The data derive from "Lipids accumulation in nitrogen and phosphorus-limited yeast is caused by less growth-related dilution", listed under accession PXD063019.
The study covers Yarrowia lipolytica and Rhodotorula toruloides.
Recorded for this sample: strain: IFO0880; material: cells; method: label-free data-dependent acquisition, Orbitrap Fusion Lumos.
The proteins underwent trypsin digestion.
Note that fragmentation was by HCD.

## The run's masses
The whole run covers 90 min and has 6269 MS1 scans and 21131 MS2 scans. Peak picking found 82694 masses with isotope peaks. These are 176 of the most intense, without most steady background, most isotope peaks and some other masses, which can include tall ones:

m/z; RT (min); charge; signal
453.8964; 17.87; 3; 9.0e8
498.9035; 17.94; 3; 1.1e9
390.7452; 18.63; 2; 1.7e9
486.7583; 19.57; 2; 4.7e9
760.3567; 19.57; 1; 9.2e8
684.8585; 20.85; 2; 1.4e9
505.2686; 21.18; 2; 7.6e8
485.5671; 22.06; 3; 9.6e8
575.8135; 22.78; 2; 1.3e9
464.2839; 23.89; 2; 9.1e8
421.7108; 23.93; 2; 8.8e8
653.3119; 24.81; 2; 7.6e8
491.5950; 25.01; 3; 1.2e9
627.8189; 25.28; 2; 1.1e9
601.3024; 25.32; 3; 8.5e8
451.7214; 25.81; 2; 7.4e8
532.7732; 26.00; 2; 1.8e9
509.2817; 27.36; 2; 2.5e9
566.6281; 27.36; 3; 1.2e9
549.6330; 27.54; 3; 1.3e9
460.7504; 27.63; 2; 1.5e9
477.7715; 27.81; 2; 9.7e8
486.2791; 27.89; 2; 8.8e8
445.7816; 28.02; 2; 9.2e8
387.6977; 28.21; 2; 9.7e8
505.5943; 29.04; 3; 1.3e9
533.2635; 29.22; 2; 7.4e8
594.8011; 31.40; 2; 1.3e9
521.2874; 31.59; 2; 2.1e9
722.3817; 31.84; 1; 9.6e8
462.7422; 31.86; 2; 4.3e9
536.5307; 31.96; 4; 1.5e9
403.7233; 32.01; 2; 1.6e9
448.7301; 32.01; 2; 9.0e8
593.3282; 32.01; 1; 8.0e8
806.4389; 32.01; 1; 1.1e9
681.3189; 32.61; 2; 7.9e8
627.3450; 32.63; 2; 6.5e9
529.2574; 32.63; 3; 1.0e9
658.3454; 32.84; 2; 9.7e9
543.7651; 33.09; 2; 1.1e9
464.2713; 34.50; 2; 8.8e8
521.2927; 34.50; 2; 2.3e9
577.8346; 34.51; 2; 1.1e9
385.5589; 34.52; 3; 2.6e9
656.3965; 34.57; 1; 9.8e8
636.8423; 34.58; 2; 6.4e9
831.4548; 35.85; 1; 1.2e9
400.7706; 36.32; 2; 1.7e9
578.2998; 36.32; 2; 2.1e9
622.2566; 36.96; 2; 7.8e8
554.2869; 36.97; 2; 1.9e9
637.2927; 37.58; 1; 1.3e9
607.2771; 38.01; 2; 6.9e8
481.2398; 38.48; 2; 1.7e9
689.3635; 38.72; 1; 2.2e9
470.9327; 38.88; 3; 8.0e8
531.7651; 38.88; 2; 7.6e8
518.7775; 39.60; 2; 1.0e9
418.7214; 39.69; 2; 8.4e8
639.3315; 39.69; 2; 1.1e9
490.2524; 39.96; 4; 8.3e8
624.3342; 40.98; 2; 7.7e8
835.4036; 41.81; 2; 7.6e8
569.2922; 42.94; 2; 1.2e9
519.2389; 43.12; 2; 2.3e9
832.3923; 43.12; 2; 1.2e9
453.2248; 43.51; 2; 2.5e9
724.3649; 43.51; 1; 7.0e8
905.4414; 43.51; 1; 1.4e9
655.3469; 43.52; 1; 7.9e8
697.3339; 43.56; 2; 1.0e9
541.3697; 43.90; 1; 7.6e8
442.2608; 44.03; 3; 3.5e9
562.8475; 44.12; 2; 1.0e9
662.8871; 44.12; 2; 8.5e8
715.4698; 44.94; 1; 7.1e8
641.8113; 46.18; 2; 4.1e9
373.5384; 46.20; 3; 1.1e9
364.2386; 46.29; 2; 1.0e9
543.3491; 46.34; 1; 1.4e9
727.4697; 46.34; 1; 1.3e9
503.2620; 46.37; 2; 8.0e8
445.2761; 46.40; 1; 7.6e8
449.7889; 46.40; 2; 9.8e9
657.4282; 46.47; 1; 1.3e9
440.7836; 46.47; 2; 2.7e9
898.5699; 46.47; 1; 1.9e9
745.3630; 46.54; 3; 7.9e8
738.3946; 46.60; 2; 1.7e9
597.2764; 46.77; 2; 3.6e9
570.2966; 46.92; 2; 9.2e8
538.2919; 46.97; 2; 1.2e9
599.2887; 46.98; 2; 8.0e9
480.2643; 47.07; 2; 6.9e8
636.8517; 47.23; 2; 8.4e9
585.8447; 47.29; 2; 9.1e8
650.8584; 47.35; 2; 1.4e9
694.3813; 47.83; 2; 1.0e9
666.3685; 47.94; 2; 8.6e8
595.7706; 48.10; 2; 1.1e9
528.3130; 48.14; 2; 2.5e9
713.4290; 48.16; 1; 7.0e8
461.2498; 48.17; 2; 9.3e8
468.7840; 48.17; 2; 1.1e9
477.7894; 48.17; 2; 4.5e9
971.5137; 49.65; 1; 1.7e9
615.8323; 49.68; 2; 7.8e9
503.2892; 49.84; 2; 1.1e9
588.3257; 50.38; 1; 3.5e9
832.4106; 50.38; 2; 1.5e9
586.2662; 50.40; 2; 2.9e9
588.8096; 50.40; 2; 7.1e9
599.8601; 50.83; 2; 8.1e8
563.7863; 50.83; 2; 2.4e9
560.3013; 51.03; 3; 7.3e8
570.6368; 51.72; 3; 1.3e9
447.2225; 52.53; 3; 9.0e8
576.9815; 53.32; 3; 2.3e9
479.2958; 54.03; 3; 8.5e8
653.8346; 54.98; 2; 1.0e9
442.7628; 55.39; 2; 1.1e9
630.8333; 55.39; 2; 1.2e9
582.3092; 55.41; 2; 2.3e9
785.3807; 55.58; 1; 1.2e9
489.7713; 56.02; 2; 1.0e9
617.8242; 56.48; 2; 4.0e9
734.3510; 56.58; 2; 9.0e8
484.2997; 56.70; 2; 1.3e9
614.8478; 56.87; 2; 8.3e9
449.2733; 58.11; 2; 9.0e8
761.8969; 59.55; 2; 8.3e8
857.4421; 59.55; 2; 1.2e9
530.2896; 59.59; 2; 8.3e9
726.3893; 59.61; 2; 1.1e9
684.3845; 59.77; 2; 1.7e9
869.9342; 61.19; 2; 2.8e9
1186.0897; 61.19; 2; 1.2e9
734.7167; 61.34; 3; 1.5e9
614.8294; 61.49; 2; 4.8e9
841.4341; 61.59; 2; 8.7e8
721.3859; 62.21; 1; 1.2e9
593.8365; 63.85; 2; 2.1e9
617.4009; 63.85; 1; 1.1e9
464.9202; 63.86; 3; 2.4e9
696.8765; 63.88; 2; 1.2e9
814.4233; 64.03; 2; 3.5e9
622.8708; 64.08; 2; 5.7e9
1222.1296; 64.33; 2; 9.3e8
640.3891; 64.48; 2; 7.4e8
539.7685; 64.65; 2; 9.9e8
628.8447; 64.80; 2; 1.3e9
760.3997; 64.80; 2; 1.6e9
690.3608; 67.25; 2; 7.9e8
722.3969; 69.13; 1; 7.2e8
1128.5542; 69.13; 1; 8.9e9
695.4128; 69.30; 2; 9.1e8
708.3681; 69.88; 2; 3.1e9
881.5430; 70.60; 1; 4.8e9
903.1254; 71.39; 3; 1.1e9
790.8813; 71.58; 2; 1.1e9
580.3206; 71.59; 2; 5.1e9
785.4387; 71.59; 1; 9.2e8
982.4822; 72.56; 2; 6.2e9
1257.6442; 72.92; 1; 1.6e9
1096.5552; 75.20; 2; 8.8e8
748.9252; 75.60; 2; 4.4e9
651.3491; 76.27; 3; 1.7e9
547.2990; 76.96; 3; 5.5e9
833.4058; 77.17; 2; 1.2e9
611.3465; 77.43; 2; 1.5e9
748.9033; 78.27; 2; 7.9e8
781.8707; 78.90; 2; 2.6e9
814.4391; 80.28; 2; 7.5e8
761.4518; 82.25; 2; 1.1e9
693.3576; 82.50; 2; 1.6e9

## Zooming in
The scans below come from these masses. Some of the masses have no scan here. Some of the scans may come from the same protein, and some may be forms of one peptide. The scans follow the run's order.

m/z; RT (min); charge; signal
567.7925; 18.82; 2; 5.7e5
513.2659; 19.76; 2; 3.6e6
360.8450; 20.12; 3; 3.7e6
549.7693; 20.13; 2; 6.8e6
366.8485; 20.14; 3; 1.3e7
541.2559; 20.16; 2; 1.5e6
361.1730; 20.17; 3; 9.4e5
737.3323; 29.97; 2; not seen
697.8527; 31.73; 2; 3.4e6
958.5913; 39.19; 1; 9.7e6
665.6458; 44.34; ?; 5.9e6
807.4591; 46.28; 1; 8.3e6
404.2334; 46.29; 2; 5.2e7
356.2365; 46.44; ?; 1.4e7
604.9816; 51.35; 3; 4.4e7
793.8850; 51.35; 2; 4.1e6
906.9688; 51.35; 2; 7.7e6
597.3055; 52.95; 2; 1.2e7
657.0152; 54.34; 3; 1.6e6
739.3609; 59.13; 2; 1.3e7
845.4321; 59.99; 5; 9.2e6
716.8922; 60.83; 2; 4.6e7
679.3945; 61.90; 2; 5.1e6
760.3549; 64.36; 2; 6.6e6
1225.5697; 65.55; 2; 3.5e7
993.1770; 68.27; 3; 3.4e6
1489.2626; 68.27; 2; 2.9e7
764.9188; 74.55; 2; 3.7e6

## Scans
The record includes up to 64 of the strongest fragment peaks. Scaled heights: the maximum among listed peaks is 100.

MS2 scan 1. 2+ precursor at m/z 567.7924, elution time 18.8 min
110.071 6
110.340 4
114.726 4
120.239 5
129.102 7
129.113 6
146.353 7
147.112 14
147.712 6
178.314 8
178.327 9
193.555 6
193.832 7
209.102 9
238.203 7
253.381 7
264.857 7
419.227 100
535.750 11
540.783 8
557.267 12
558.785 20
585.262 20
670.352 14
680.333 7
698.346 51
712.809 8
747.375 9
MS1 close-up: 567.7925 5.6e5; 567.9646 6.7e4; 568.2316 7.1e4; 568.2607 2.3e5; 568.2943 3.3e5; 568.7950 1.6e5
Rank 1: no confident match

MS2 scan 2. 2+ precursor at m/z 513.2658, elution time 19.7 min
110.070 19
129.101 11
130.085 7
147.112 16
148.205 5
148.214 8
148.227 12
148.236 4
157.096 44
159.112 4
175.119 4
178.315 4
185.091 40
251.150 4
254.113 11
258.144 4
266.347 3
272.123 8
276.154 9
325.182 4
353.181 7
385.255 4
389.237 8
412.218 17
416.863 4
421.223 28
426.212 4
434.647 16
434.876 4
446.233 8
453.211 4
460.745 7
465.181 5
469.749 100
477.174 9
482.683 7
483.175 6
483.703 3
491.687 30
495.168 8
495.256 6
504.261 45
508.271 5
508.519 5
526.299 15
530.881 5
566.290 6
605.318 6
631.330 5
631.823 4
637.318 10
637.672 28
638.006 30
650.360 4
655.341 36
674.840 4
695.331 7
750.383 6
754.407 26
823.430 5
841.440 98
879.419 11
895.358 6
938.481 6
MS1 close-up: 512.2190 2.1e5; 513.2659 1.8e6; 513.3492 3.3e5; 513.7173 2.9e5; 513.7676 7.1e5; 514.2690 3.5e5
Rank 1: SPSVEHLEK
Conf.: firm
Also possible: -
Fragment matches:
110.070 19 imm. H
129.101 11 y1-H2O
130.085 7 y1-NH3
147.112 16 y1
148.205 5 unassigned
148.214 8 unassigned
148.227 12 unassigned
148.236 4 unassigned
157.096 44 a2
159.112 4 unassigned
175.119 4 unassigned
178.315 4 unassigned
185.091 40 b2
251.150 4 int(HL)
254.113 11 b3-H2O
258.144 4 y2-H2O
266.347 3 unassigned
272.123 8 b3
276.154 9 y2
325.182 4 unassigned
353.181 7 b4-H2O
385.255 4 unassigned
389.237 8 y3
412.218 17 y7-H2O²⁺
416.863 4 unassigned
421.223 28 y7²⁺
426.212 4 unassigned
434.647 16 unassigned
434.876 4 unassigned
446.233 8 unassigned
453.211 4 int(SVEH)
460.745 7 y8-H2O²⁺
465.181 5 unassigned
469.749 100 y8²⁺
477.174 9 unassigned
482.683 7 unassigned
483.175 6 unassigned
483.703 3 unassigned
491.687 30 unassigned
495.168 8 unassigned
495.256 6 unassigned
504.261 45 precursor-H2O²⁺
508.271 5 unassigned
508.519 5 unassigned
526.299 15 y4
530.881 5 unassigned
566.290 6 unassigned
605.318 6 unassigned
631.330 5 unassigned
631.823 4 unassigned
637.318 10 y5-H2O
637.672 28 unassigned
638.006 30 unassigned
650.360 4 unassigned
655.341 36 y5
674.840 4 unassigned
695.331 7 unassigned
750.383 6 b7
754.407 26 y6
823.430 5 y7-H2O
841.440 98 y7
879.419 11 b8
895.358 6 unassigned
938.481 6 y8

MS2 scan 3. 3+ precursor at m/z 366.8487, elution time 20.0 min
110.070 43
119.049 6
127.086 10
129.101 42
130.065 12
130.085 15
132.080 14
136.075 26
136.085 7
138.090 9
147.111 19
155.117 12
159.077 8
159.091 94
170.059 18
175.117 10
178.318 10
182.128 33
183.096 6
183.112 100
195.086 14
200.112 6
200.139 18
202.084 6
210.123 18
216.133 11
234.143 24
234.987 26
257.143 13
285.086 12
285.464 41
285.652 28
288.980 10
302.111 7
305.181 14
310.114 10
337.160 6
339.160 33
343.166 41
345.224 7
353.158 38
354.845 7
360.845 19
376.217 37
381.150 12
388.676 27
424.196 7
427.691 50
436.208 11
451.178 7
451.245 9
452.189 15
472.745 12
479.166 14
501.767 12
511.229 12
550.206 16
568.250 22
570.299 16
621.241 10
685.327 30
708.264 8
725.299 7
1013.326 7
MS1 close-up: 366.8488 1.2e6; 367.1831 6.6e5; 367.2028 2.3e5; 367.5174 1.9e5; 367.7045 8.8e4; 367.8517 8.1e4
Rank 1: QVWDGHAASK
Conf.: firm
Also possible: -
Fragment matches:
110.070 43 imm. H
119.049 6 unassigned
127.086 10 unassigned
129.101 42 y1-H2O
130.065 12 unassigned
130.085 15 y1-NH3
132.080 14 unassigned
136.075 26 unassigned
136.085 7 unassigned
138.090 9 unassigned
147.111 19 y1
155.117 12 unassigned
159.077 8 int(AS)
159.091 94 imm. W
170.059 18 unassigned
175.117 10 unassigned
178.318 10 unassigned
182.128 33 unassigned
183.096 6 unassigned
183.112 100 unassigned
195.086 14 int(GH)
200.112 6 unassigned
200.139 18 a2
202.084 6 unassigned
210.123 18 b2-H2O
216.133 11 y2-H2O
234.143 24 y2
234.987 26 unassigned
257.143 13 y5²⁺
285.086 12 unassigned
285.464 41 unassigned
285.652 28 y6²⁺
288.980 10 unassigned
302.111 7 int(WD)
305.181 14 y3
310.114 10 int(DGH)
337.160 6 int(GHAA)
339.160 33 unassigned
343.166 41 y7²⁺
345.224 7 unassigned
353.158 38 b6-H2O²⁺
354.845 7 unassigned
360.845 19 precursor-H2O³⁺
376.217 37 y4
381.150 12 int(DGHA)
388.676 27 b7-H2O²⁺
424.196 7 b8-H2O²⁺
427.691 50 y8-NH3²⁺
436.208 11 y8²⁺
451.178 7 unassigned
451.245 9 unassigned
452.189 15 unassigned
472.745 12 unassigned
479.166 14 unassigned
501.767 12 unassigned
511.229 12 b4-H2O
550.206 16 unassigned
568.250 22 b5-H2O
570.299 16 y6
621.241 10 unassigned
685.327 30 y7
708.264 8 unassigned
725.299 7 unassigned
1013.326 7 unassigned

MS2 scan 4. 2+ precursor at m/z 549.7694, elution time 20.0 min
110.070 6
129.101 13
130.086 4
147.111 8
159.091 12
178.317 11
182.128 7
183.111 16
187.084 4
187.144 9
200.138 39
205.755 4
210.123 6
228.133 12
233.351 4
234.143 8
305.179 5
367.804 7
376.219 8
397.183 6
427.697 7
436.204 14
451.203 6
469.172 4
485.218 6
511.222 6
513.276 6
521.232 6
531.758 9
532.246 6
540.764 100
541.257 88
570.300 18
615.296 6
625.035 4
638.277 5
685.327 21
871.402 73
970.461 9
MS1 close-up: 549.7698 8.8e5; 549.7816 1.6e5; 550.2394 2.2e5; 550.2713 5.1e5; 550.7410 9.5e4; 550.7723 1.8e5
The same neutral mass as scan 3, at another charge and at about the same time. Recurring here: that scan's y1, y2, y3, y4, y6, y7 and y8²⁺.
Rank 1: QVWDGHAASK
Conf.: firm
Also possible: -
Fragment matches:
110.070 6 imm. H
129.101 13 y1-H2O
130.086 4 y1-NH3
147.111 8 y1
159.091 12 imm. W
178.317 11 unassigned
182.128 7 unassigned
183.111 16 unassigned
187.084 4 unassigned
187.144 9 unassigned
200.138 39 a2
205.755 4 unassigned
210.123 6 b2-H2O
228.133 12 b2
233.351 4 unassigned
234.143 8 y2
305.179 5 y3
367.804 7 unassigned
376.219 8 y4
397.183 6 b3-NH3
427.697 7 y8-NH3²⁺
436.204 14 y8²⁺
451.203 6 unassigned
469.172 4 unassigned
485.218 6 unassigned
511.222 6 b4-H2O
513.276 6 y5
521.232 6 unassigned
531.758 9 unassigned
532.246 6 unassigned
540.764 100 precursor-H2O²⁺
541.257 88 precursor-NH3²⁺
570.300 18 y6
615.296 6 unassigned
625.035 4 unassigned
638.277 5 unassigned
685.327 21 y7
871.402 73 y8
970.461 9 y9

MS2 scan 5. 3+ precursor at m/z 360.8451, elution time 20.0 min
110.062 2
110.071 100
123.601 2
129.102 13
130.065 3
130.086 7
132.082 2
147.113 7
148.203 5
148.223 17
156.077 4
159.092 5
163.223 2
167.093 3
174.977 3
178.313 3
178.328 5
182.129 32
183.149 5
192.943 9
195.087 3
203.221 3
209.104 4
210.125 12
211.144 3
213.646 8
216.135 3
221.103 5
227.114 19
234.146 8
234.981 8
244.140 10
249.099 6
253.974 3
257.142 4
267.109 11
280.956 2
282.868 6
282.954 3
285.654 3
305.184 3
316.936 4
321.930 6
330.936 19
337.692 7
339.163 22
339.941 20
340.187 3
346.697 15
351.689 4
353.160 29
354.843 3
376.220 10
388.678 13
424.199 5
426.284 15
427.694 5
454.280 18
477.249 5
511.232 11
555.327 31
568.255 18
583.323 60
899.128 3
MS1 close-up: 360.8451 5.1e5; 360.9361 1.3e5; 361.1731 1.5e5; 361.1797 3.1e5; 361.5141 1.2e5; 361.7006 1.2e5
Against scan 4, the neutral mass is about 18.01 Da lighter. Shared peaks include that scan's y1, y2, y3 and y4.
Rank 1: QVWD(-18.01)GHAASK
Conf.: fair
Also possible: -
Fragment matches:
110.062 2 unassigned
110.071 100 imm. H
123.601 2 unassigned
129.102 13 y1-H2O
130.065 3 unassigned
130.086 7 y1-NH3
132.082 2 unassigned
147.113 7 y1
148.203 5 unassigned
148.223 17 unassigned
156.077 4 unassigned
159.092 5 imm. W
163.223 2 unassigned
167.093 3 unassigned
174.977 3 unassigned
178.313 3 unassigned
178.328 5 unassigned
182.129 32 unassigned
183.149 5 unassigned
192.943 9 unassigned
195.087 3 unassigned
203.221 3 unassigned
209.104 4 unassigned
210.125 12 b2-H2O
211.144 3 unassigned
213.646 8 unassigned
216.135 3 y2-H2O
221.103 5 unassigned
227.114 19 unassigned
234.146 8 y2
234.981 8 unassigned
244.140 10 unassigned
249.099 6 unassigned
253.974 3 unassigned
257.142 4 y5²⁺
267.109 11 unassigned
280.956 2 unassigned
282.868 6 unassigned
282.954 3 unassigned
285.654 3 y6²⁺
305.184 3 y3
316.936 4 unassigned
321.930 6 unassigned
330.936 19 unassigned
337.692 7 unassigned
339.163 22 unassigned
339.941 20 unassigned
340.187 3 unassigned
346.697 15 unassigned
351.689 4 unassigned
353.160 29 b6²⁺
354.843 3 precursor-H2O³⁺
376.220 10 y4
388.678 13 b7²⁺
424.199 5 b8²⁺
426.284 15 unassigned
427.694 5 unassigned
454.280 18 unassigned
477.249 5 unassigned
511.232 11 b4
555.327 31 unassigned
568.255 18 b5
583.323 60 unassigned
899.128 3 unassigned

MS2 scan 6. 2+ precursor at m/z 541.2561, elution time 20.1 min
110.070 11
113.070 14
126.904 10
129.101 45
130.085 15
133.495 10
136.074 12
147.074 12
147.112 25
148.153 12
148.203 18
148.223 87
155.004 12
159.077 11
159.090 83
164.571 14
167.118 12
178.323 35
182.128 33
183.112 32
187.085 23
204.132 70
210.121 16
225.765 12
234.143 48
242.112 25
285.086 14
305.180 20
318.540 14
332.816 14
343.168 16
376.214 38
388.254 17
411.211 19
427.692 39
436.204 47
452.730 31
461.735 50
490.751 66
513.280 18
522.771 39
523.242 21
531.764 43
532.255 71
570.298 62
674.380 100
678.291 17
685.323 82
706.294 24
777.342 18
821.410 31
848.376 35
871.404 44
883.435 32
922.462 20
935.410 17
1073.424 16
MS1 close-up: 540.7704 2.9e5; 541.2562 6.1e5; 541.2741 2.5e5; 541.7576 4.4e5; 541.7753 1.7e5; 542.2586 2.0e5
Against scan 4, this peptide measures about 17.03 Da lighter. The peaks in common include scan 4's y2, y3, y4, y5, y6, y7, y8 and y8²⁺.
Rank 1: (-17.03)-QVWDGHAASK
Conf.: firm
Also possible: -
Fragment matches:
110.070 11 imm. H
113.070 14 unassigned
126.904 10 unassigned
129.101 45 y1-H2O
130.085 15 y1-NH3
133.495 10 unassigned
136.074 12 unassigned
147.074 12 unassigned
147.112 25 y1
148.153 12 unassigned
148.203 18 unassigned
148.223 87 unassigned
155.004 12 unassigned
159.077 11 int(AS)
159.090 83 imm. W
164.571 14 unassigned
167.118 12 unassigned
178.323 35 unassigned
182.128 33 unassigned
183.112 32 a2
187.085 23 unassigned
204.132 70 unassigned
210.121 16 unassigned
225.765 12 unassigned
234.143 48 y2
242.112 25 unassigned
285.086 14 unassigned
305.180 20 y3
318.540 14 unassigned
332.816 14 unassigned
343.168 16 y7²⁺
376.214 38 y4
388.254 17 unassigned
411.211 19 unassigned
427.692 39 y8-NH3²⁺
436.204 47 y8²⁺
452.730 31 unassigned
461.735 50 unassigned
490.751 66 unassigned
513.280 18 y5
522.771 39 unassigned
523.242 21 unassigned
531.764 43 unassigned
532.255 71 precursor-H2O²⁺
570.298 62 y6
674.380 100 unassigned
678.291 17 unassigned
685.323 82 y7
706.294 24 b6
777.342 18 b7
821.410 31 unassigned
848.376 35 b8
871.404 44 y8
883.435 32 unassigned
922.462 20 unassigned
935.410 17 b9
1073.424 16 unassigned

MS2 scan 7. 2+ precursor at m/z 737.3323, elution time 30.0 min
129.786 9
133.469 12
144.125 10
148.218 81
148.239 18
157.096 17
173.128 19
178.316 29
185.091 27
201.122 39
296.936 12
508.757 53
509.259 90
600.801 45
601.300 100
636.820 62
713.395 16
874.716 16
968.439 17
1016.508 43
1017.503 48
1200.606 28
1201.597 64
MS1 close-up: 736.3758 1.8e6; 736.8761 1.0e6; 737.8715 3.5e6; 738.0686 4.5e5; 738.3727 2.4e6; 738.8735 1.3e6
Rank 1: unidentified

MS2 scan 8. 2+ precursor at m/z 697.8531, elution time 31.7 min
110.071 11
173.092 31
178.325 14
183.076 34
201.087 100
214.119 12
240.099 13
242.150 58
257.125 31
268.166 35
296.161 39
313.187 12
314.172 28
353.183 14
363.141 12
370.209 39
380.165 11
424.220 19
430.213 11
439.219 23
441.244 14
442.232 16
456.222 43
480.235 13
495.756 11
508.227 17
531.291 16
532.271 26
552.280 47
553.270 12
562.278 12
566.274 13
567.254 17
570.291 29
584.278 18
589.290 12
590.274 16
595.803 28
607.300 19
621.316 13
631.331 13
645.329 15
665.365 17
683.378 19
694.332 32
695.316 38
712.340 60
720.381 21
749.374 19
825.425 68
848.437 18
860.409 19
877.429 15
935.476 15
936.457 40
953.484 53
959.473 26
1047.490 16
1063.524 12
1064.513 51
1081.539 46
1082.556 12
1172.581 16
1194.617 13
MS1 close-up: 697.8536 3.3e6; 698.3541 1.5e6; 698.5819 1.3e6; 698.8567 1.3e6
Rank 1: EAIQQIQQHNVS
Conf.: firm
Also possible: -
Fragment matches:
110.071 11 imm. H
173.092 31 a2
178.325 14 unassigned
183.076 34 b2-H2O
201.087 100 b2
214.119 12 int(NV)
240.099 13 unassigned
242.150 58 int(IQ)
257.125 31 int(QQ)
268.166 35 unassigned
296.161 39 b3-H2O
313.187 12 int(AIQ)
314.172 28 b3
353.183 14 unassigned
363.141 12 unassigned
370.209 39 int(IQQ)
380.165 11 unassigned
424.220 19 b4-H2O
430.213 11 unassigned
439.219 23 unassigned
441.244 14 unassigned
442.232 16 b4
456.222 43 y4
480.235 13 unassigned
495.756 11 unassigned
508.227 17 int(QQHN)
531.291 16 unassigned
532.271 26 y9-H2O²⁺
552.280 47 b5-H2O
553.270 12 b5-NH3
562.278 12 unassigned
566.274 13 y5-H2O
567.254 17 y5-NH3
570.291 29 b5
584.278 18 y5
589.290 12 unassigned
590.274 16 unassigned
595.803 28 b10²⁺
607.300 19 unassigned
621.316 13 unassigned
631.331 13 unassigned
645.329 15 b11²⁺
665.365 17 b6-H2O
683.378 19 b6
694.332 32 y6-H2O
695.316 38 y6-NH3
712.340 60 y6
720.381 21 unassigned
749.374 19 unassigned
825.425 68 y7
848.437 18 unassigned
860.409 19 unassigned
877.429 15 unassigned
935.476 15 y8-H2O
936.457 40 y8-NH3
953.484 53 y8
959.473 26 unassigned
1047.490 16 unassigned
1063.524 12 y9-H2O
1064.513 51 y9-NH3
1081.539 46 y9
1082.556 12 unassigned
1172.581 16 b10-H2O
1194.617 13 y10

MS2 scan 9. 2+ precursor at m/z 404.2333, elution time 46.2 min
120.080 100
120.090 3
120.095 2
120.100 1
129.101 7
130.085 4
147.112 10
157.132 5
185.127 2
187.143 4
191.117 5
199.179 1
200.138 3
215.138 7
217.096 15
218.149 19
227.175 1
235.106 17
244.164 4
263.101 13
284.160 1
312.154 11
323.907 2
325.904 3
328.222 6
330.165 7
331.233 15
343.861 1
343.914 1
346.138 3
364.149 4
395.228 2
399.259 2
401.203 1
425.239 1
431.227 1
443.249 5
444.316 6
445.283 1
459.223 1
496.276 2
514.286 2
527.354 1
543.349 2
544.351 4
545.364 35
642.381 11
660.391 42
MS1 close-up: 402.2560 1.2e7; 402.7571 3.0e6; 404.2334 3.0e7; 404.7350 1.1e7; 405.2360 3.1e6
Rank 1: FDTLLAK
Conf.: firm
Also possible: -
Fragment matches:
120.080 100 imm. F
120.090 3 unassigned
120.095 2 unassigned
120.100 1 unassigned
129.101 7 y1-H2O
130.085 4 y1-NH3
147.112 10 y1
157.132 5 int(LA-CO)
185.127 2 int(LA)
187.143 4 int(TL-CO)
191.117 5 unassigned
199.179 1 int(LL-CO)
200.138 3 y2-H2O
215.138 7 int(TL)
217.096 15 unassigned
218.149 19 y2
227.175 1 int(LL)
235.106 17 a2
244.164 4 unassigned
263.101 13 b2
284.160 1 unassigned
312.154 11 int(DTL-H2O)
323.907 2 unassigned
325.904 3 unassigned
328.222 6 int(TLL)
330.165 7 int(DTL)
331.233 15 y3
343.861 1 unassigned
343.914 1 unassigned
346.138 3 b3-H2O
364.149 4 b3
395.228 2 precursor-H2O²⁺
399.259 2 int(TLLA)
401.203 1 unassigned
425.239 1 unassigned
431.227 1 unassigned
443.249 5 int(DTLL)
444.316 6 y4
445.283 1 unassigned
459.223 1 b4-H2O
496.276 2 unassigned
514.286 2 unassigned
527.354 1 y5-H2O
543.349 2 unassigned
544.351 4 unassigned
545.364 35 y5
642.381 11 y6-H2O
660.391 42 y6

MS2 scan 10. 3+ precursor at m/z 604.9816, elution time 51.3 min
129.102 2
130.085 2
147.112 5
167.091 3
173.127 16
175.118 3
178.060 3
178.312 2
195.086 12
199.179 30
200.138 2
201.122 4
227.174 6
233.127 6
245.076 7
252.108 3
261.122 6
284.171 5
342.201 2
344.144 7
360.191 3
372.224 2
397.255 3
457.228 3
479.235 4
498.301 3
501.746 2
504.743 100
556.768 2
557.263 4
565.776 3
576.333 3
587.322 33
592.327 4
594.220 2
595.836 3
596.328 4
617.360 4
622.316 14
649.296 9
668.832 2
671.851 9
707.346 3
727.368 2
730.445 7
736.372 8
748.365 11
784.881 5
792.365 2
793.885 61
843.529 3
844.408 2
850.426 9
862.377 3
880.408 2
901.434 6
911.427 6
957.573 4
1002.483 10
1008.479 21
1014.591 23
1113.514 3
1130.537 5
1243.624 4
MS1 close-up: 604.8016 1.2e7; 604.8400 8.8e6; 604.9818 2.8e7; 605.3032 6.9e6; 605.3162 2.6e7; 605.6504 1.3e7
Rank 1: LIDEVLQTGHDGSSTIK
Conf.: firm
Also possible: -
Fragment matches:
129.102 2 y1-H2O
130.085 2 y1-NH3
147.112 5 y1
167.091 3 unassigned
173.127 16 unassigned
175.118 3 unassigned
178.060 3 unassigned
178.312 2 unassigned
195.086 12 unassigned
199.179 30 a2
200.138 2 unassigned
201.122 4 unassigned
227.174 6 b2
233.127 6 unassigned
245.076 7 unassigned
252.108 3 unassigned
261.122 6 unassigned
284.171 5 unassigned
342.201 2 b3
344.144 7 int(DEV)
360.191 3 unassigned
372.224 2 unassigned
397.255 3 unassigned
457.228 3 int(IDEV)
479.235 4 unassigned
498.301 3 unassigned
501.746 2 y10²⁺
504.743 100 unassigned
556.768 2 y11-H2O²⁺
557.263 4 y11-NH3²⁺
565.776 3 y11²⁺
576.333 3 unassigned
587.322 33 unassigned
592.327 4 y6
594.220 2 unassigned
595.836 3 unassigned
596.328 4 unassigned
617.360 4 unassigned
622.316 14 y12²⁺
649.296 9 unassigned
668.832 2 unassigned
671.851 9 y13²⁺
707.346 3 y7
727.368 2 y14-H2O²⁺
730.445 7 unassigned
736.372 8 y14²⁺
748.365 11 unassigned
784.881 5 y15-H2O²⁺
792.365 2 unassigned
793.885 61 y15²⁺
843.529 3 unassigned
844.408 2 y8
850.426 9 y16²⁺
862.377 3 unassigned
880.408 2 unassigned
901.434 6 y9
911.427 6 unassigned
957.573 4 unassigned
1002.483 10 y10
1008.479 21 unassigned
1014.591 23 unassigned
1113.514 3 y11-NH3
1130.537 5 y11
1243.624 4 y12
Looks chimeric with: GHGNLITVLER (2+, m/z 604.84): 175.118 y1 | 195.086 b2 | 252.108 b3 | 479.235 b5 | 617.360 y5 | 730.445 y6 | 843.529 y7 | 957.573 y8 | 1014.591 y9

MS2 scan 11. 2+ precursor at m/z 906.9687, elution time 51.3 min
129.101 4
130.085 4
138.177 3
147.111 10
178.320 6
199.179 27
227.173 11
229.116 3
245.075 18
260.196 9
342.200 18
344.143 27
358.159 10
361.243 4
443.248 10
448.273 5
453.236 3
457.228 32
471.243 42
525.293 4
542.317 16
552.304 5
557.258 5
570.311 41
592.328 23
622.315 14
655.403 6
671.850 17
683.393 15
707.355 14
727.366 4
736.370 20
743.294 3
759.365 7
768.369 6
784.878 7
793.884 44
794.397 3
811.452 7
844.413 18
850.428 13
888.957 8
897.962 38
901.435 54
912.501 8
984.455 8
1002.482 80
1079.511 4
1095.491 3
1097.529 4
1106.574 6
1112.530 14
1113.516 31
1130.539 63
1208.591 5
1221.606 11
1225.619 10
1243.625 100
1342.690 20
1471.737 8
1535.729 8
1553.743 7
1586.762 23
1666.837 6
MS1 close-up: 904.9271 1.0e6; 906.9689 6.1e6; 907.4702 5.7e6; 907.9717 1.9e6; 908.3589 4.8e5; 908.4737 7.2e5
Same neutral mass as scan 10, at another charge and at about the same time. Shared peaks include that scan's y10, y11, y12, y12²⁺, y13²⁺, y14²⁺, y15²⁺ and y16²⁺.
Rank 1: LIDEVLQTGHDGSSTIK
Conf.: firm
Also possible: -
Fragment matches:
129.101 4 y1-H2O
130.085 4 y1-NH3
138.177 3 unassigned
147.111 10 y1
178.320 6 unassigned
199.179 27 a2
227.173 11 b2
229.116 3 int(ID)
245.075 18 int(DE)
260.196 9 y2
342.200 18 b3
344.143 27 int(DEV)
358.159 10 int(IDE)
361.243 4 y3
443.248 10 a4
448.273 5 y4
453.236 3 b4-H2O
457.228 32 int(IDEV)
471.243 42 b4
525.293 4 unassigned
542.317 16 a5
552.304 5 b5-H2O
557.258 5 y11-NH3²⁺
570.311 41 b5
592.328 23 y6
622.315 14 y12²⁺
655.403 6 a6
671.850 17 y13²⁺
683.393 15 b6
707.355 14 y7
727.366 4 y14-H2O²⁺
736.370 20 y14²⁺
743.294 3 unassigned
759.365 7 unassigned
768.369 6 b15-H2O²⁺
784.878 7 y15-H2O²⁺
793.884 44 y15²⁺
794.397 3 unassigned
811.452 7 b7
844.413 18 y8
850.428 13 y16²⁺
888.957 8 unassigned
897.962 38 precursor-H2O²⁺
901.435 54 y9
912.501 8 b8
984.455 8 unassigned
1002.482 80 y10
1079.511 4 unassigned
1095.491 3 unassigned
1097.529 4 unassigned
1106.574 6 b10
1112.530 14 y11-H2O
1113.516 31 y11-NH3
1130.539 63 y11
1208.591 5 unassigned
1221.606 11 b11
1225.619 10 y12-H2O
1243.625 100 y12
1342.690 20 y13
1471.737 8 y14
1535.729 8 b15-H2O
1553.743 7 b15
1586.762 23 y15
1666.837 6 b16

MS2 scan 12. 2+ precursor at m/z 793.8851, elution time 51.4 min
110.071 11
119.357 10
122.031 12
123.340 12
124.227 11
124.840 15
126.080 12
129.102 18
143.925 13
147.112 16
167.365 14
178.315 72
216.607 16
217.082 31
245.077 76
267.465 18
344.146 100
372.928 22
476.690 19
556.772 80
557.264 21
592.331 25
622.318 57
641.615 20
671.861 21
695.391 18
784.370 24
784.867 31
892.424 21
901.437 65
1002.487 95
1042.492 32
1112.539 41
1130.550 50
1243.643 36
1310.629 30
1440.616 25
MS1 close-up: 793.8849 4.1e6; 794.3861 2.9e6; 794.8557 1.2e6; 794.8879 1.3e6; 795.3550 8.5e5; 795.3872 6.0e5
Against scan 11, the neutral mass is about 226.17 Da lighter. The two peak together, so the shorter may have broken off the longer in the ion source. The peaks in common include scan 11's y1, y6, y9, y10, y11, y12 and y12²⁺. Shifted by that mass: that scan's b4 to 245.077 (b2 here), b5 to 344.146 (b3 here).
Rank 1: DEVLQTGHDGSSTIK
Conf.: firm
Also possible: -
Fragment matches:
110.071 11 imm. H
119.357 10 unassigned
122.031 12 unassigned
123.340 12 unassigned
124.227 11 unassigned
124.840 15 unassigned
126.080 12 unassigned
129.102 18 y1-H2O
143.925 13 unassigned
147.112 16 y1
167.365 14 unassigned
178.315 72 unassigned
216.607 16 unassigned
217.082 31 a2
245.077 76 b2
267.465 18 unassigned
344.146 100 b3
372.928 22 unassigned
476.690 19 unassigned
556.772 80 y11-H2O²⁺
557.264 21 y11-NH3²⁺
592.331 25 y6
622.318 57 y12²⁺
641.615 20 unassigned
671.861 21 unassigned
695.391 18 unassigned
784.370 24 unassigned
784.867 31 unassigned
892.424 21 unassigned
901.437 65 y9
1002.487 95 y10
1042.492 32 unassigned
1112.539 41 y11-H2O
1130.550 50 y11
1243.643 36 y12
1310.629 30 unassigned
1440.616 25 unassigned

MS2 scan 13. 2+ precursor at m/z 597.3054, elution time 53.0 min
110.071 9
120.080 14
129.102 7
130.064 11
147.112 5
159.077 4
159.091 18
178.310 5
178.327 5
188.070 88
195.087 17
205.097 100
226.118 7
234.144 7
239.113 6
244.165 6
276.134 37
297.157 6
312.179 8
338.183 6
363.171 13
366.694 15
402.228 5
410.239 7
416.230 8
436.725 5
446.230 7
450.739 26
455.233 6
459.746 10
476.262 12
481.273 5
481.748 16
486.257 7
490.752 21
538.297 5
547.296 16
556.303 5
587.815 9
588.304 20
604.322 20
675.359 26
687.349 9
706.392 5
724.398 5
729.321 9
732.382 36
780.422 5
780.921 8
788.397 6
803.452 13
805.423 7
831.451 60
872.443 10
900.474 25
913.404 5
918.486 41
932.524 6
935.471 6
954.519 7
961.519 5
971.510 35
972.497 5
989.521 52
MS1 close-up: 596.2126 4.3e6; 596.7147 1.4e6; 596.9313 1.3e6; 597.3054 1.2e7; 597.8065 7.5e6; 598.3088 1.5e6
Rank 1: GHPALQAGVSAW
Conf.: firm
Also possible: -
Fragment matches:
110.071 9 imm. H
120.080 14 unassigned
129.102 7 unassigned
130.064 11 unassigned
147.112 5 unassigned
159.077 4 int(SA)
159.091 18 imm. W
178.310 5 unassigned
178.327 5 unassigned
188.070 88 unassigned
195.087 17 b2
205.097 100 y1
226.118 7 unassigned
234.144 7 unassigned
239.113 6 unassigned
244.165 6 unassigned
276.134 37 y2
297.157 6 unassigned
312.179 8 unassigned
338.183 6 b7²⁺
363.171 13 b4
366.694 15 b8²⁺
402.228 5 unassigned
410.239 7 int(PALQ)
416.230 8 b9²⁺
436.725 5 unassigned
446.230 7 unassigned
450.739 26 b10-H2O²⁺
455.233 6 unassigned
459.746 10 b10²⁺
476.262 12 b5
481.273 5 unassigned
481.748 16 unassigned
486.257 7 b11-H2O²⁺
490.752 21 unassigned
538.297 5 int(PALQAG)
547.296 16 unassigned
556.303 5 unassigned
587.815 9 unassigned
588.304 20 precursor-H2O²⁺
604.322 20 b6
675.359 26 b7
687.349 9 unassigned
706.392 5 unassigned
724.398 5 unassigned
729.321 9 unassigned
732.382 36 b8
780.422 5 unassigned
780.921 8 unassigned
788.397 6 unassigned
803.452 13 a9
805.423 7 unassigned
831.451 60 b9
872.443 10 unassigned
900.474 25 b10-H2O
913.404 5 unassigned
918.486 41 b10
932.524 6 unassigned
935.471 6 unassigned
954.519 7 unassigned
961.519 5 a11
971.510 35 b11-H2O
972.497 5 b11-NH3
989.521 52 b11

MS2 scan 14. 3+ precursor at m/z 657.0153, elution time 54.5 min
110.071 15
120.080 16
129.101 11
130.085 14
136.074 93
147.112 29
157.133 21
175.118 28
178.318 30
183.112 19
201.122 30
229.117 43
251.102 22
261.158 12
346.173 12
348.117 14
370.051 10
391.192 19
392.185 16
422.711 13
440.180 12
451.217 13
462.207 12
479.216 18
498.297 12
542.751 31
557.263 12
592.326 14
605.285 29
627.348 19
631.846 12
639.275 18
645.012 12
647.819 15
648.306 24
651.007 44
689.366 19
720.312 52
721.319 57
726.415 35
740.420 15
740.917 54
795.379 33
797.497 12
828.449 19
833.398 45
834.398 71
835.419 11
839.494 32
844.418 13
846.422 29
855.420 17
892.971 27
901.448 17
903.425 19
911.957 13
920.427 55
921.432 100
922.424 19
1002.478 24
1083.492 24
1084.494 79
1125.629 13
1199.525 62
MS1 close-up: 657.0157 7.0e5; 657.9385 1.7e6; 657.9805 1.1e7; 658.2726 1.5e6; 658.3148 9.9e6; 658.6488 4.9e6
Compared with scan 10, the neutral mass is about 156.10 Da heavier. Shared peaks include that scan's y1, y6, y8, y9 and y10. Shifted by that mass: that scan's b3 to 498.297 (b4 here).
Rank 1: RLIDEVLQTGHDGSSTIK
Conf.: firm
Also possible: -
Fragment matches:
110.071 15 imm. H
120.080 16 unassigned
129.101 11 y1-H2O
130.085 14 y1-NH3
136.074 93 unassigned
147.112 29 y1
157.133 21 unassigned
175.118 28 unassigned
178.318 30 unassigned
183.112 19 unassigned
201.122 30 unassigned
229.117 43 unassigned
251.102 22 unassigned
261.158 12 unassigned
346.173 12 unassigned
348.117 14 unassigned
370.051 10 unassigned
391.192 19 unassigned
392.185 16 unassigned
422.711 13 y8²⁺
440.180 12 unassigned
451.217 13 y9²⁺
462.207 12 unassigned
479.216 18 unassigned
498.297 12 b4
542.751 31 unassigned
557.263 12 y11-NH3²⁺
592.326 14 y6
605.285 29 unassigned
627.348 19 b5
631.846 12 b11²⁺
639.275 18 unassigned
645.012 12 unassigned
647.819 15 unassigned
648.306 24 unassigned
651.007 44 precursor-H2O³⁺
689.366 19 b12²⁺
720.312 52 unassigned
721.319 57 unassigned
726.415 35 b6
740.420 15 unassigned
740.917 54 unassigned
795.379 33 unassigned
797.497 12 unassigned
828.449 19 unassigned
833.398 45 unassigned
834.398 71 unassigned
835.419 11 unassigned
839.494 32 b7
844.418 13 y8
846.422 29 b16-H2O²⁺
855.420 17 b16²⁺
892.971 27 unassigned
901.448 17 y9
903.425 19 unassigned
911.957 13 b17²⁺
920.427 55 unassigned
921.432 100 unassigned
922.424 19 unassigned
1002.478 24 y10
1083.492 24 unassigned
1084.494 79 unassigned
1125.629 13 b10
1199.525 62 unassigned

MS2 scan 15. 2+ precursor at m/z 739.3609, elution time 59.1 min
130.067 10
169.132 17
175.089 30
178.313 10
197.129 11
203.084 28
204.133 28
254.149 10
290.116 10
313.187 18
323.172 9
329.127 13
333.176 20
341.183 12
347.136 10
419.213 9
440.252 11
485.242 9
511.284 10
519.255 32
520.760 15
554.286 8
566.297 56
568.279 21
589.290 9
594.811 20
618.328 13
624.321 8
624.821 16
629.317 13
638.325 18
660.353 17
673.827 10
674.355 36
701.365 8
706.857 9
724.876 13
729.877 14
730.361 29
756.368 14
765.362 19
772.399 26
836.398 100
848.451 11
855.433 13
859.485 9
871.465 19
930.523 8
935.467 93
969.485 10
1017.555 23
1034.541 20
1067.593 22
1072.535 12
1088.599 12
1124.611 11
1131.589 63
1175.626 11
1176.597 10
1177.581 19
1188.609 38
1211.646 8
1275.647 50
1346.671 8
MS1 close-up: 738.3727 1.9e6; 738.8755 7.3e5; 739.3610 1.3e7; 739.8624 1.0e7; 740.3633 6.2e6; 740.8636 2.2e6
Rank 1: MASGPVVAM(+15.99)VWEGK
Conf.: firm
Also possible: -
Fragment matches:
130.067 10 unassigned
169.132 17 int(PV-CO)
175.089 30 a2
178.313 10 unassigned
197.129 11 int(PV)
203.084 28 b2
204.133 28 y2
254.149 10 int(GPV)
290.116 10 b3
313.187 18 unassigned
323.172 9 unassigned
329.127 13 b4-H2O
333.176 20 y3
341.183 12 int(SGPV)
347.136 10 b4
419.213 9 unassigned
440.252 11 unassigned
485.242 9 unassigned
511.284 10 unassigned
519.255 32 y4
520.760 15 unassigned
554.286 8 unassigned
566.297 56 y10²⁺
568.279 21 unassigned
589.290 9 unassigned
594.811 20 y11²⁺
618.328 13 y5
624.321 8 b7-H2O
624.821 16 unassigned
629.317 13 y12-H2O²⁺
638.325 18 y12²⁺
660.353 17 unassigned
673.827 10 unassigned
674.355 36 unassigned
701.365 8 y6-CH4SO
706.857 9 unassigned
724.876 13 unassigned
729.877 14 unassigned
730.361 29 precursor-H2O²⁺
756.368 14 unassigned
765.362 19 y6
772.399 26 y7-CH4SO
836.398 100 y7
848.451 11 unassigned
855.433 13 unassigned
859.485 9 unassigned
871.465 19 y8-CH4SO
930.523 8 unassigned
935.467 93 y8
969.485 10 unassigned
1017.555 23 unassigned
1034.541 20 y9
1067.593 22 y10-CH4SO
1072.535 12 unassigned
1088.599 12 unassigned
1124.611 11 y11-CH4SO
1131.589 63 y10
1175.626 11 unassigned
1176.597 10 unassigned
1177.581 19 unassigned
1188.609 38 y11
1211.646 8 y12-CH4SO
1275.647 50 y12
1346.671 8 y13

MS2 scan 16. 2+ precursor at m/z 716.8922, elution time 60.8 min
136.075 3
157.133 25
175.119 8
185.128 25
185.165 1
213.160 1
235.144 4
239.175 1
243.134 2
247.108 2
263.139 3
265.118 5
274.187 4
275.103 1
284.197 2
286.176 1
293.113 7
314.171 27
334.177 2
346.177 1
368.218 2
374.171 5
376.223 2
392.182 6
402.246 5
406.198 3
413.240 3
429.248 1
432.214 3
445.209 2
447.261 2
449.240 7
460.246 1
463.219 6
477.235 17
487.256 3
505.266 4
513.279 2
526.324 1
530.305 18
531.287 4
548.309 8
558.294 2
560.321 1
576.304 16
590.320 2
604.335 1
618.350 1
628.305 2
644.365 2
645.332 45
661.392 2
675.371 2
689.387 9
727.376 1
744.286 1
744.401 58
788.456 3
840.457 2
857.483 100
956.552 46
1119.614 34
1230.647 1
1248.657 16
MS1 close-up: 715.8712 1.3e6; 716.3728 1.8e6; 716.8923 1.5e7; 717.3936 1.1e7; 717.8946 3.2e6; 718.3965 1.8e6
Rank 1: ALEYVLVDQQVR
Conf.: firm
Also possible: -
Fragment matches:
136.075 3 imm. Y
157.133 25 a2
175.119 8 y1
185.128 25 b2
185.165 1 int(VL-CO)
213.160 1 int(VL)
235.144 4 int(YV-CO)
239.175 1 unassigned
243.134 2 int(LE)
247.108 2 unassigned
263.139 3 int(YV)
265.118 5 int(EY-CO)
274.187 4 y2
275.103 1 int(EY-H2O)
284.197 2 unassigned
286.176 1 a3
293.113 7 int(EY)
314.171 27 b3
334.177 2 unassigned
346.177 1 unassigned
368.218 2 unassigned
374.171 5 int(EYV-H2O)
376.223 2 int(YVL)
392.182 6 int(EYV)
402.246 5 y3
406.198 3 int(LEY)
413.240 3 unassigned
429.248 1 y7²⁺
432.214 3 unassigned
445.209 2 unassigned
447.261 2 unassigned
449.240 7 a4
460.246 1 unassigned
463.219 6 unassigned
477.235 17 b4
487.256 3 unassigned
505.266 4 int(LEYV)
513.279 2 y4-NH3
526.324 1 unassigned
530.305 18 y4
531.287 4 unassigned
548.309 8 a5
558.294 2 b5-H2O
560.321 1 unassigned
576.304 16 b5
590.320 2 unassigned
604.335 1 unassigned
618.350 1 unassigned
628.305 2 y5-NH3
644.365 2 unassigned
645.332 45 y5
661.392 2 a6
675.371 2 unassigned
689.387 9 b6
727.376 1 y6-NH3
744.286 1 unassigned
744.401 58 y6
788.456 3 b7
840.457 2 y7-NH3
857.483 100 y7
956.552 46 y8
1119.614 34 y9
1230.647 1 y10-H2O
1248.657 16 y10

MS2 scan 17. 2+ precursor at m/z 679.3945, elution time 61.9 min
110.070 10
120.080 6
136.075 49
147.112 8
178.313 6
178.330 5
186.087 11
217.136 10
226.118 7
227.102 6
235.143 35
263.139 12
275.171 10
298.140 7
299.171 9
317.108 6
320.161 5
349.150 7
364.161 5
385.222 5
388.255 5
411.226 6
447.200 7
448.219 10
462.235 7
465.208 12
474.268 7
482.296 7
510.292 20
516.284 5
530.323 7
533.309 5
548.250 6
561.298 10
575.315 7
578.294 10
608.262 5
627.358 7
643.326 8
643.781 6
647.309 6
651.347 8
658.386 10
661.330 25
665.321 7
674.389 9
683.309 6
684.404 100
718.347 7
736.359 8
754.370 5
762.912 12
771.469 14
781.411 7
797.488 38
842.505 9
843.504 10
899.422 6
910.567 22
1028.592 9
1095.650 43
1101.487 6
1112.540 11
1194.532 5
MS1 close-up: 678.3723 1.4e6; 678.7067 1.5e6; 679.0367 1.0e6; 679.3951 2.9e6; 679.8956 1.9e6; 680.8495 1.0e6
Rank 1: VYGQLLPLAQQK
Conf.: firm
Also possible: -
Fragment matches:
110.070 10 unassigned
120.080 6 unassigned
136.075 49 imm. Y
147.112 8 y1
178.313 6 unassigned
178.330 5 unassigned
186.087 11 int(GQ)
217.136 10 unassigned
226.118 7 unassigned
227.102 6 unassigned
235.143 35 a2
263.139 12 b2
275.171 10 y2
298.140 7 unassigned
299.171 9 int(GQL)
317.108 6 unassigned
320.161 5 b3
349.150 7 int(YGQ)
364.161 5 unassigned
385.222 5 y3-H2O
388.255 5 unassigned
411.226 6 unassigned
447.200 7 unassigned
448.219 10 b4
462.235 7 int(YGQL)
465.208 12 unassigned
474.268 7 y4
482.296 7 unassigned
510.292 20 unassigned
516.284 5 unassigned
530.323 7 unassigned
533.309 5 a5
548.250 6 unassigned
561.298 10 b5
575.315 7 unassigned
578.294 10 unassigned
608.262 5 unassigned
627.358 7 unassigned
643.326 8 unassigned
643.781 6 unassigned
647.309 6 unassigned
651.347 8 unassigned
658.386 10 unassigned
661.330 25 unassigned
665.321 7 unassigned
674.389 9 b6
683.309 6 unassigned
684.404 100 y6
718.347 7 unassigned
736.359 8 unassigned
754.370 5 unassigned
762.912 12 unassigned
771.469 14 unassigned
781.411 7 unassigned
797.488 38 y7
842.505 9 unassigned
843.504 10 unassigned
899.422 6 unassigned
910.567 22 y8
1028.592 9 unassigned
1095.650 43 y10
1101.487 6 unassigned
1112.540 11 unassigned
1194.532 5 unassigned
Looks chimeric with: APEIVPSSPQGQALQAAIQK (3+, m/z 678.37): 298.140 b3 | 388.255 y3 | 411.226 b4 | 510.292 b5 | 658.386 y6 | 771.469 y7 | 781.411 b8 | 842.505 y8

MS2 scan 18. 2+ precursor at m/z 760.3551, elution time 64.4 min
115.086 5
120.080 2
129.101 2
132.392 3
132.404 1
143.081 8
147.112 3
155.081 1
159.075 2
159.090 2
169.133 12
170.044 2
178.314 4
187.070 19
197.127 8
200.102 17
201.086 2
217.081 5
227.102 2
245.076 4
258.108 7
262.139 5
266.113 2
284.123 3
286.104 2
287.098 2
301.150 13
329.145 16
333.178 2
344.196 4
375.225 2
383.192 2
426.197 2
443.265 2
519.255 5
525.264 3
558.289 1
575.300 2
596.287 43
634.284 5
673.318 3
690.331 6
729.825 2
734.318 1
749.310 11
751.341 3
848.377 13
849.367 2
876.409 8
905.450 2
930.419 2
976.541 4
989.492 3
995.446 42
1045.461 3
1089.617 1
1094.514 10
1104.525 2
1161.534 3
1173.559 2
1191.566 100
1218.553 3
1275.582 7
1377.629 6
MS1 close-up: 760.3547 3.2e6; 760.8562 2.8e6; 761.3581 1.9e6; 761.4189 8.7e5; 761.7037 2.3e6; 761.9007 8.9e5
Rank 1: AAGEPVFVDDWADK
Conf.: firm
Also possible: -
Fragment matches:
115.086 5 a2
120.080 2 imm. F
129.101 2 y1-H2O
132.392 3 unassigned
132.404 1 unassigned
143.081 8 b2
147.112 3 y1
155.081 1 unassigned
159.075 2 int(GE-CO)
159.090 2 imm. W
169.133 12 int(PV-CO)
170.044 2 unassigned
178.314 4 unassigned
187.070 19 int(GE)
197.127 8 int(PV)
200.102 17 b3
201.086 2 unassigned
217.081 5 unassigned
227.102 2 int(EP)
245.076 4 unassigned
258.108 7 int(AGE)
262.139 5 y2
266.113 2 int(GEP-H2O)
284.123 3 int(GEP)
286.104 2 unassigned
287.098 2 unassigned
301.150 13 a4
329.145 16 b4
333.178 2 y3
344.196 4 int(PVF)
375.225 2 unassigned
383.192 2 int(GEPV)
426.197 2 b5
443.265 2 int(PVFV)
519.255 5 y4
525.264 3 b6
558.289 1 int(PVFVD)
575.300 2 unassigned
596.287 43 y10²⁺
634.284 5 y5
673.318 3 int(PVFVDD)
690.331 6 unassigned
729.825 2 unassigned
734.318 1 unassigned
749.310 11 y6
751.341 3 unassigned
848.377 13 y7
849.367 2 unassigned
876.409 8 unassigned
905.450 2 unassigned
930.419 2 unassigned
976.541 4 unassigned
989.492 3 unassigned
995.446 42 y8
1045.461 3 unassigned
1089.617 1 unassigned
1094.514 10 y9
1104.525 2 unassigned
1161.534 3 unassigned
1173.559 2 y10-H2O
1191.566 100 y10
1218.553 3 unassigned
1275.582 7 unassigned
1377.629 6 y12

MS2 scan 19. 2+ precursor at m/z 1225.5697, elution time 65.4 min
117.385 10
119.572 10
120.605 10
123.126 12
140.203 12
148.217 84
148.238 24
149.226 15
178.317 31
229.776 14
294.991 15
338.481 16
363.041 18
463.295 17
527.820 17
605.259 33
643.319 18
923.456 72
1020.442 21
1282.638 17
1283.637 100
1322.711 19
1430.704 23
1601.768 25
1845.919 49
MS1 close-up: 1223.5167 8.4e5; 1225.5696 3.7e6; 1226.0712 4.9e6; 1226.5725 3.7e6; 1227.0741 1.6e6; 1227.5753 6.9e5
Rank 1: SPYAGEPFGNFPTTAAAGAGAGEGPR
Conf.: tentative
Also possible: -
Fragment matches:
117.385 10 unassigned
119.572 10 unassigned
120.605 10 unassigned
123.126 12 unassigned
140.203 12 unassigned
148.217 84 unassigned
148.238 24 unassigned
149.226 15 unassigned
178.317 31 unassigned
229.776 14 unassigned
294.991 15 unassigned
338.481 16 unassigned
363.041 18 unassigned
463.295 17 unassigned
527.820 17 unassigned
605.259 33 b6
643.319 18 y7
923.456 72 y20²⁺
1020.442 21 b10
1282.638 17 unassigned
1283.637 100 y15
1322.711 19 unassigned
1430.704 23 y16
1601.768 25 y18
1845.919 49 y20

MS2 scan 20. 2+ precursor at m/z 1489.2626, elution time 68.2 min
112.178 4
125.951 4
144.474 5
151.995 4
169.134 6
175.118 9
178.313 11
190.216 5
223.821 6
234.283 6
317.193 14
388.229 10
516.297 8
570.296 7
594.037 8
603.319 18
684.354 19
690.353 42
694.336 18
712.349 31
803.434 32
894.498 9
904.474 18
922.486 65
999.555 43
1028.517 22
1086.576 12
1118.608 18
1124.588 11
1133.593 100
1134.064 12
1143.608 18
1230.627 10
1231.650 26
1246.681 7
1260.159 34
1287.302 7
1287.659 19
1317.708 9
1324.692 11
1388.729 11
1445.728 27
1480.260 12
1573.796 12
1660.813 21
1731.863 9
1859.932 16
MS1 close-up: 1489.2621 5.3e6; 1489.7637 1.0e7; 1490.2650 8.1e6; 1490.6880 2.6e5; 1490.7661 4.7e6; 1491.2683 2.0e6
Rank 1: LTDEGPVPLPVQASQGTGSGSPVISSGAAAAR
Conf.: firm
Also possible: -
Fragment matches:
112.178 4 unassigned
125.951 4 unassigned
144.474 5 unassigned
151.995 4 unassigned
169.134 6 unassigned
175.118 9 y1
178.313 11 unassigned
190.216 5 unassigned
223.821 6 unassigned
234.283 6 unassigned
317.193 14 y3
388.229 10 y4
516.297 8 y6
570.296 7 unassigned
594.037 8 unassigned
603.319 18 y7
684.354 19 a7
690.353 42 y8
694.336 18 b7-H2O
712.349 31 b7
803.434 32 y9
894.498 9 unassigned
904.474 18 b9-H2O
922.486 65 b9
999.555 43 y11
1028.517 22 y23²⁺
1086.576 12 y12
1118.608 18 b11
1124.588 11 y25-H2O²⁺
1133.593 100 y25²⁺
1134.064 12 unassigned
1143.608 18 y13
1230.627 10 y14
1231.650 26 y27²⁺
1246.681 7 b12
1260.159 34 y28²⁺
1287.302 7 unassigned
1287.659 19 y15
1317.708 9 b13
1324.692 11 y29²⁺
1388.729 11 y16
1445.728 27 y17
1480.260 12 precursor-H2O²⁺
1573.796 12 y18
1660.813 21 y19
1731.863 9 y20
1859.932 16 y21

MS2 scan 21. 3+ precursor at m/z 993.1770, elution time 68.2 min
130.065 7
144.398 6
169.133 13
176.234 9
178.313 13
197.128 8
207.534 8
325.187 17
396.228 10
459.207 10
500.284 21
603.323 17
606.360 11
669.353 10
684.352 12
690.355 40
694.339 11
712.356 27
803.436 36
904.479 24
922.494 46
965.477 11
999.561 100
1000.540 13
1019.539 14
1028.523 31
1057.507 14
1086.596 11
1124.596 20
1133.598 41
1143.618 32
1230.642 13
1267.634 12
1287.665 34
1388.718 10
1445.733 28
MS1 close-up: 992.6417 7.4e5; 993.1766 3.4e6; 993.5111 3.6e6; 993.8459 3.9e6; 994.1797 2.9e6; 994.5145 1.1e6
Same neutral mass as scan 20, in a different charge state and at about the same time. Shared peaks include scan 20's y12, y13, y14, y15, y16, y17, y23²⁺ and y25²⁺.
Rank 1: LTDEGPVPLPVQASQGTGSGSPVISSGAAAAR
Conf.: good
Also possible: -
Fragment matches:
130.065 7 unassigned
144.398 6 unassigned
169.133 13 unassigned
176.234 9 unassigned
178.313 13 unassigned
197.128 8 b2-H2O
207.534 8 unassigned
325.187 17 int(PVQ)
396.228 10 int(PVQA)
459.207 10 b4
500.284 21 y11²⁺
603.323 17 y7
606.360 11 int(PLPVQA)
669.353 10 unassigned
684.352 12 unassigned
690.355 40 y8
694.339 11 b7-H2O
712.356 27 b7
803.436 36 y9
904.479 24 b9-H2O
922.494 46 b9
965.477 11 unassigned
999.561 100 y11
1000.540 13 unassigned
1019.539 14 b10
1028.523 31 y23²⁺
1057.507 14 unassigned
1086.596 11 y12
1124.596 20 y25-H2O²⁺
1133.598 41 y25²⁺
1143.618 32 y13
1230.642 13 y14
1267.634 12 unassigned
1287.665 34 y15
1388.718 10 y16
1445.733 28 y17

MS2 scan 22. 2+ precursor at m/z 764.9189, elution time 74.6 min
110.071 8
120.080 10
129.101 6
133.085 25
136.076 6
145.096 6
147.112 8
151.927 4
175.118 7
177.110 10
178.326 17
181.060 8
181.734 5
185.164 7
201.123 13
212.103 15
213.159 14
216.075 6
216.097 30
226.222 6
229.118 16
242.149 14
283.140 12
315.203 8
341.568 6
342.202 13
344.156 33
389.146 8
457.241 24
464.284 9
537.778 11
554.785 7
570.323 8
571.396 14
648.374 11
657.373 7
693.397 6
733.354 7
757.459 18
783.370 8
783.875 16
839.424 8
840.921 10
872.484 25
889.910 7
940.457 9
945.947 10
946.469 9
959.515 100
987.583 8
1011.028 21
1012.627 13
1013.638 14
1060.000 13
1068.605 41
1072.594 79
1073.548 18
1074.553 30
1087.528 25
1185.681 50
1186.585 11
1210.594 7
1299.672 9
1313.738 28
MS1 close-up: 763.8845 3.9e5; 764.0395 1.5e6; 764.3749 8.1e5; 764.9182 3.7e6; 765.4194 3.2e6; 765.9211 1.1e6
Rank 1: SQQLLSDADLGLIR
Conf.: firm
Also possible: -
Fragment matches:
110.071 8 unassigned
120.080 10 unassigned
129.101 6 unassigned
133.085 25 unassigned
136.076 6 unassigned
145.096 6 unassigned
147.112 8 unassigned
151.927 4 unassigned
175.118 7 y1
177.110 10 unassigned
178.326 17 unassigned
181.060 8 unassigned
181.734 5 unassigned
185.164 7 unassigned
201.123 13 int(LS)
212.103 15 unassigned
213.159 14 unassigned
216.075 6 unassigned
216.097 30 b2
226.222 6 unassigned
229.118 16 int(DL)
242.149 14 int(QL)
283.140 12 unassigned
315.203 8 unassigned
341.568 6 unassigned
342.202 13 unassigned
344.156 33 b3
389.146 8 unassigned
457.241 24 b4
464.284 9 unassigned
537.778 11 unassigned
554.785 7 unassigned
570.323 8 b5
571.396 14 y5
648.374 11 y12-H2O²⁺
657.373 7 y12²⁺
693.397 6 unassigned
733.354 7 unassigned
757.459 18 y7
783.370 8 unassigned
783.875 16 unassigned
839.424 8 unassigned
840.921 10 unassigned
872.484 25 y8
889.910 7 unassigned
940.457 9 unassigned
945.947 10 unassigned
946.469 9 unassigned
959.515 100 y9
987.583 8 unassigned
1011.028 21 unassigned
1012.627 13 unassigned
1013.638 14 unassigned
1060.000 13 unassigned
1068.605 41 unassigned
1072.594 79 y10
1073.548 18 unassigned
1074.553 30 unassigned
1087.528 25 unassigned
1185.681 50 y11
1186.585 11 unassigned
1210.594 7 unassigned
1299.672 9 unassigned
1313.738 28 y12

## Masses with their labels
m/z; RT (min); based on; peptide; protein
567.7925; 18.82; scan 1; unassigned; -
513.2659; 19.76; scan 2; SPSVEHLEK; Nucleoside diphosphate kinase (A0A0K3CM94)
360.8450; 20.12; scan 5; QVWD(-18.01)GHAASK (uncertain); Pre-mRNA splicing factor (A0A0K3C713), if the peptide is right
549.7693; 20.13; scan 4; QVWDGHAASK; Pre-mRNA splicing factor (A0A0K3C713)
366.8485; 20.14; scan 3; QVWDGHAASK; Pre-mRNA splicing factor (A0A0K3C713)
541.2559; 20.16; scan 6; (-17.03)-QVWDGHAASK; Pre-mRNA splicing factor (A0A0K3C713)
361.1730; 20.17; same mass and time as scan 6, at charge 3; (-17.03)-QVWDGHAASK; Pre-mRNA splicing factor (A0A0K3C713)
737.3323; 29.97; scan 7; unassigned; -
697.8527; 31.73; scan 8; EAIQQIQQHNVS; BY PROTMAP: gi|814541231|emb|CEQ41447.1| SPOSA6832_03156, partial [Sporidiobolus salmonicolor] (A0A0K3CIM7)
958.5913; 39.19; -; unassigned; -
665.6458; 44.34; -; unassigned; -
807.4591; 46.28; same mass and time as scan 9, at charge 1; FDTLLAK; BY PROTMAP: gi|814541231|emb|CEQ41447.1| SPOSA6832_03156, partial [Sporidiobolus salmonicolor] (A0A0K3CIM7)
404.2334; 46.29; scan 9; FDTLLAK; BY PROTMAP: gi|814541231|emb|CEQ41447.1| SPOSA6832_03156, partial [Sporidiobolus salmonicolor] (A0A0K3CIM7)
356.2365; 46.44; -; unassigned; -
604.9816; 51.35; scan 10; LIDEVLQTGHDGSSTIK; Pumilio homology domain family member 3 (A0A0K3CBF8)
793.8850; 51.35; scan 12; DEVLQTGHDGSSTIK; Pumilio homology domain family member 3 (A0A0K3CBF8)
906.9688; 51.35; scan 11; LIDEVLQTGHDGSSTIK; Pumilio homology domain family member 3 (A0A0K3CBF8)
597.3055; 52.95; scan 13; GHPALQAGVSAW; BY PROTMAP: gi|814541231|emb|CEQ41447.1| SPOSA6832_03156, partial [Sporidiobolus salmonicolor] (A0A0K3CIM7)
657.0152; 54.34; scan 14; RLIDEVLQTGHDGSSTIK; Pumilio homology domain family member 3 (A0A0K3CBF8)
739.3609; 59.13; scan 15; MASGPVVAM(+15.99)VWEGK; Nucleoside diphosphate kinase (A0A0K3CM94)
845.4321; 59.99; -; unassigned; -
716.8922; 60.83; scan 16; ALEYVLVDQQVR; Pumilio homology domain family member 3 (A0A0K3CBF8)
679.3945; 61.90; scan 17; VYGQLLPLAQQK; Pumilio homology domain family member 3 (A0A0K3CBF8)
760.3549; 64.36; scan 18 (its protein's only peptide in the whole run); AAGEPVFVDDWADK; RNA helicase (A0A0K3C944) (rests on one peptide)
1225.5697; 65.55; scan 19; SPYAGEPFGNFPTTAAAGAGAGEGPR (uncertain); Pumilio homology domain family member 3 (A0A0K3CBF8), if the peptide is right
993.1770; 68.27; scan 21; LTDEGPVPLPVQASQGTGSGSPVISSGAAAAR; BY PROTMAP: gi|814541231|emb|CEQ41447.1| SPOSA6832_03156, partial [Sporidiobolus salmonicolor] (A0A0K3CIM7)
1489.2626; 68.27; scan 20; LTDEGPVPLPVQASQGTGSGSPVISSGAAAAR; BY PROTMAP: gi|814541231|emb|CEQ41447.1| SPOSA6832_03156, partial [Sporidiobolus salmonicolor] (A0A0K3CIM7)
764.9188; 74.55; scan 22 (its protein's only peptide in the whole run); SQQLLSDADLGLIR; SH3 domain-containing protein (A0A2S9ZXI8) (rests on one peptide)

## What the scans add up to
- Scans 2 and 15: 2 peptides of Nucleoside diphosphate kinase (FGENESH: predicted gene_7.522, A0A0K3CM94). These scans cover residues 39-47 and 65-78 of its 149 residues.
- Scans 8, 9, 13, 20 and 21: 4 peptides of BY PROTMAP: gi|814541231|emb|CEQ41447.1| SPOSA6832_03156, partial [Sporidiobolus salmonicolor] (FGENESH: predicted gene_8.46, A0A0K3CIM7). These scans cover residues 32-43, 244-275, 400-411 and 480-486 of its 873 residues.
- Scans 10, 11, 12, 14, 16 and 17: 5 peptides of Pumilio homology domain family member 3 (FGENESH: predicted gene_3.535, A0A0K3CBF8). These scans cover residues 682-693, 806-817 and 837-854 of its 949 residues. Scan 19 may belong here too.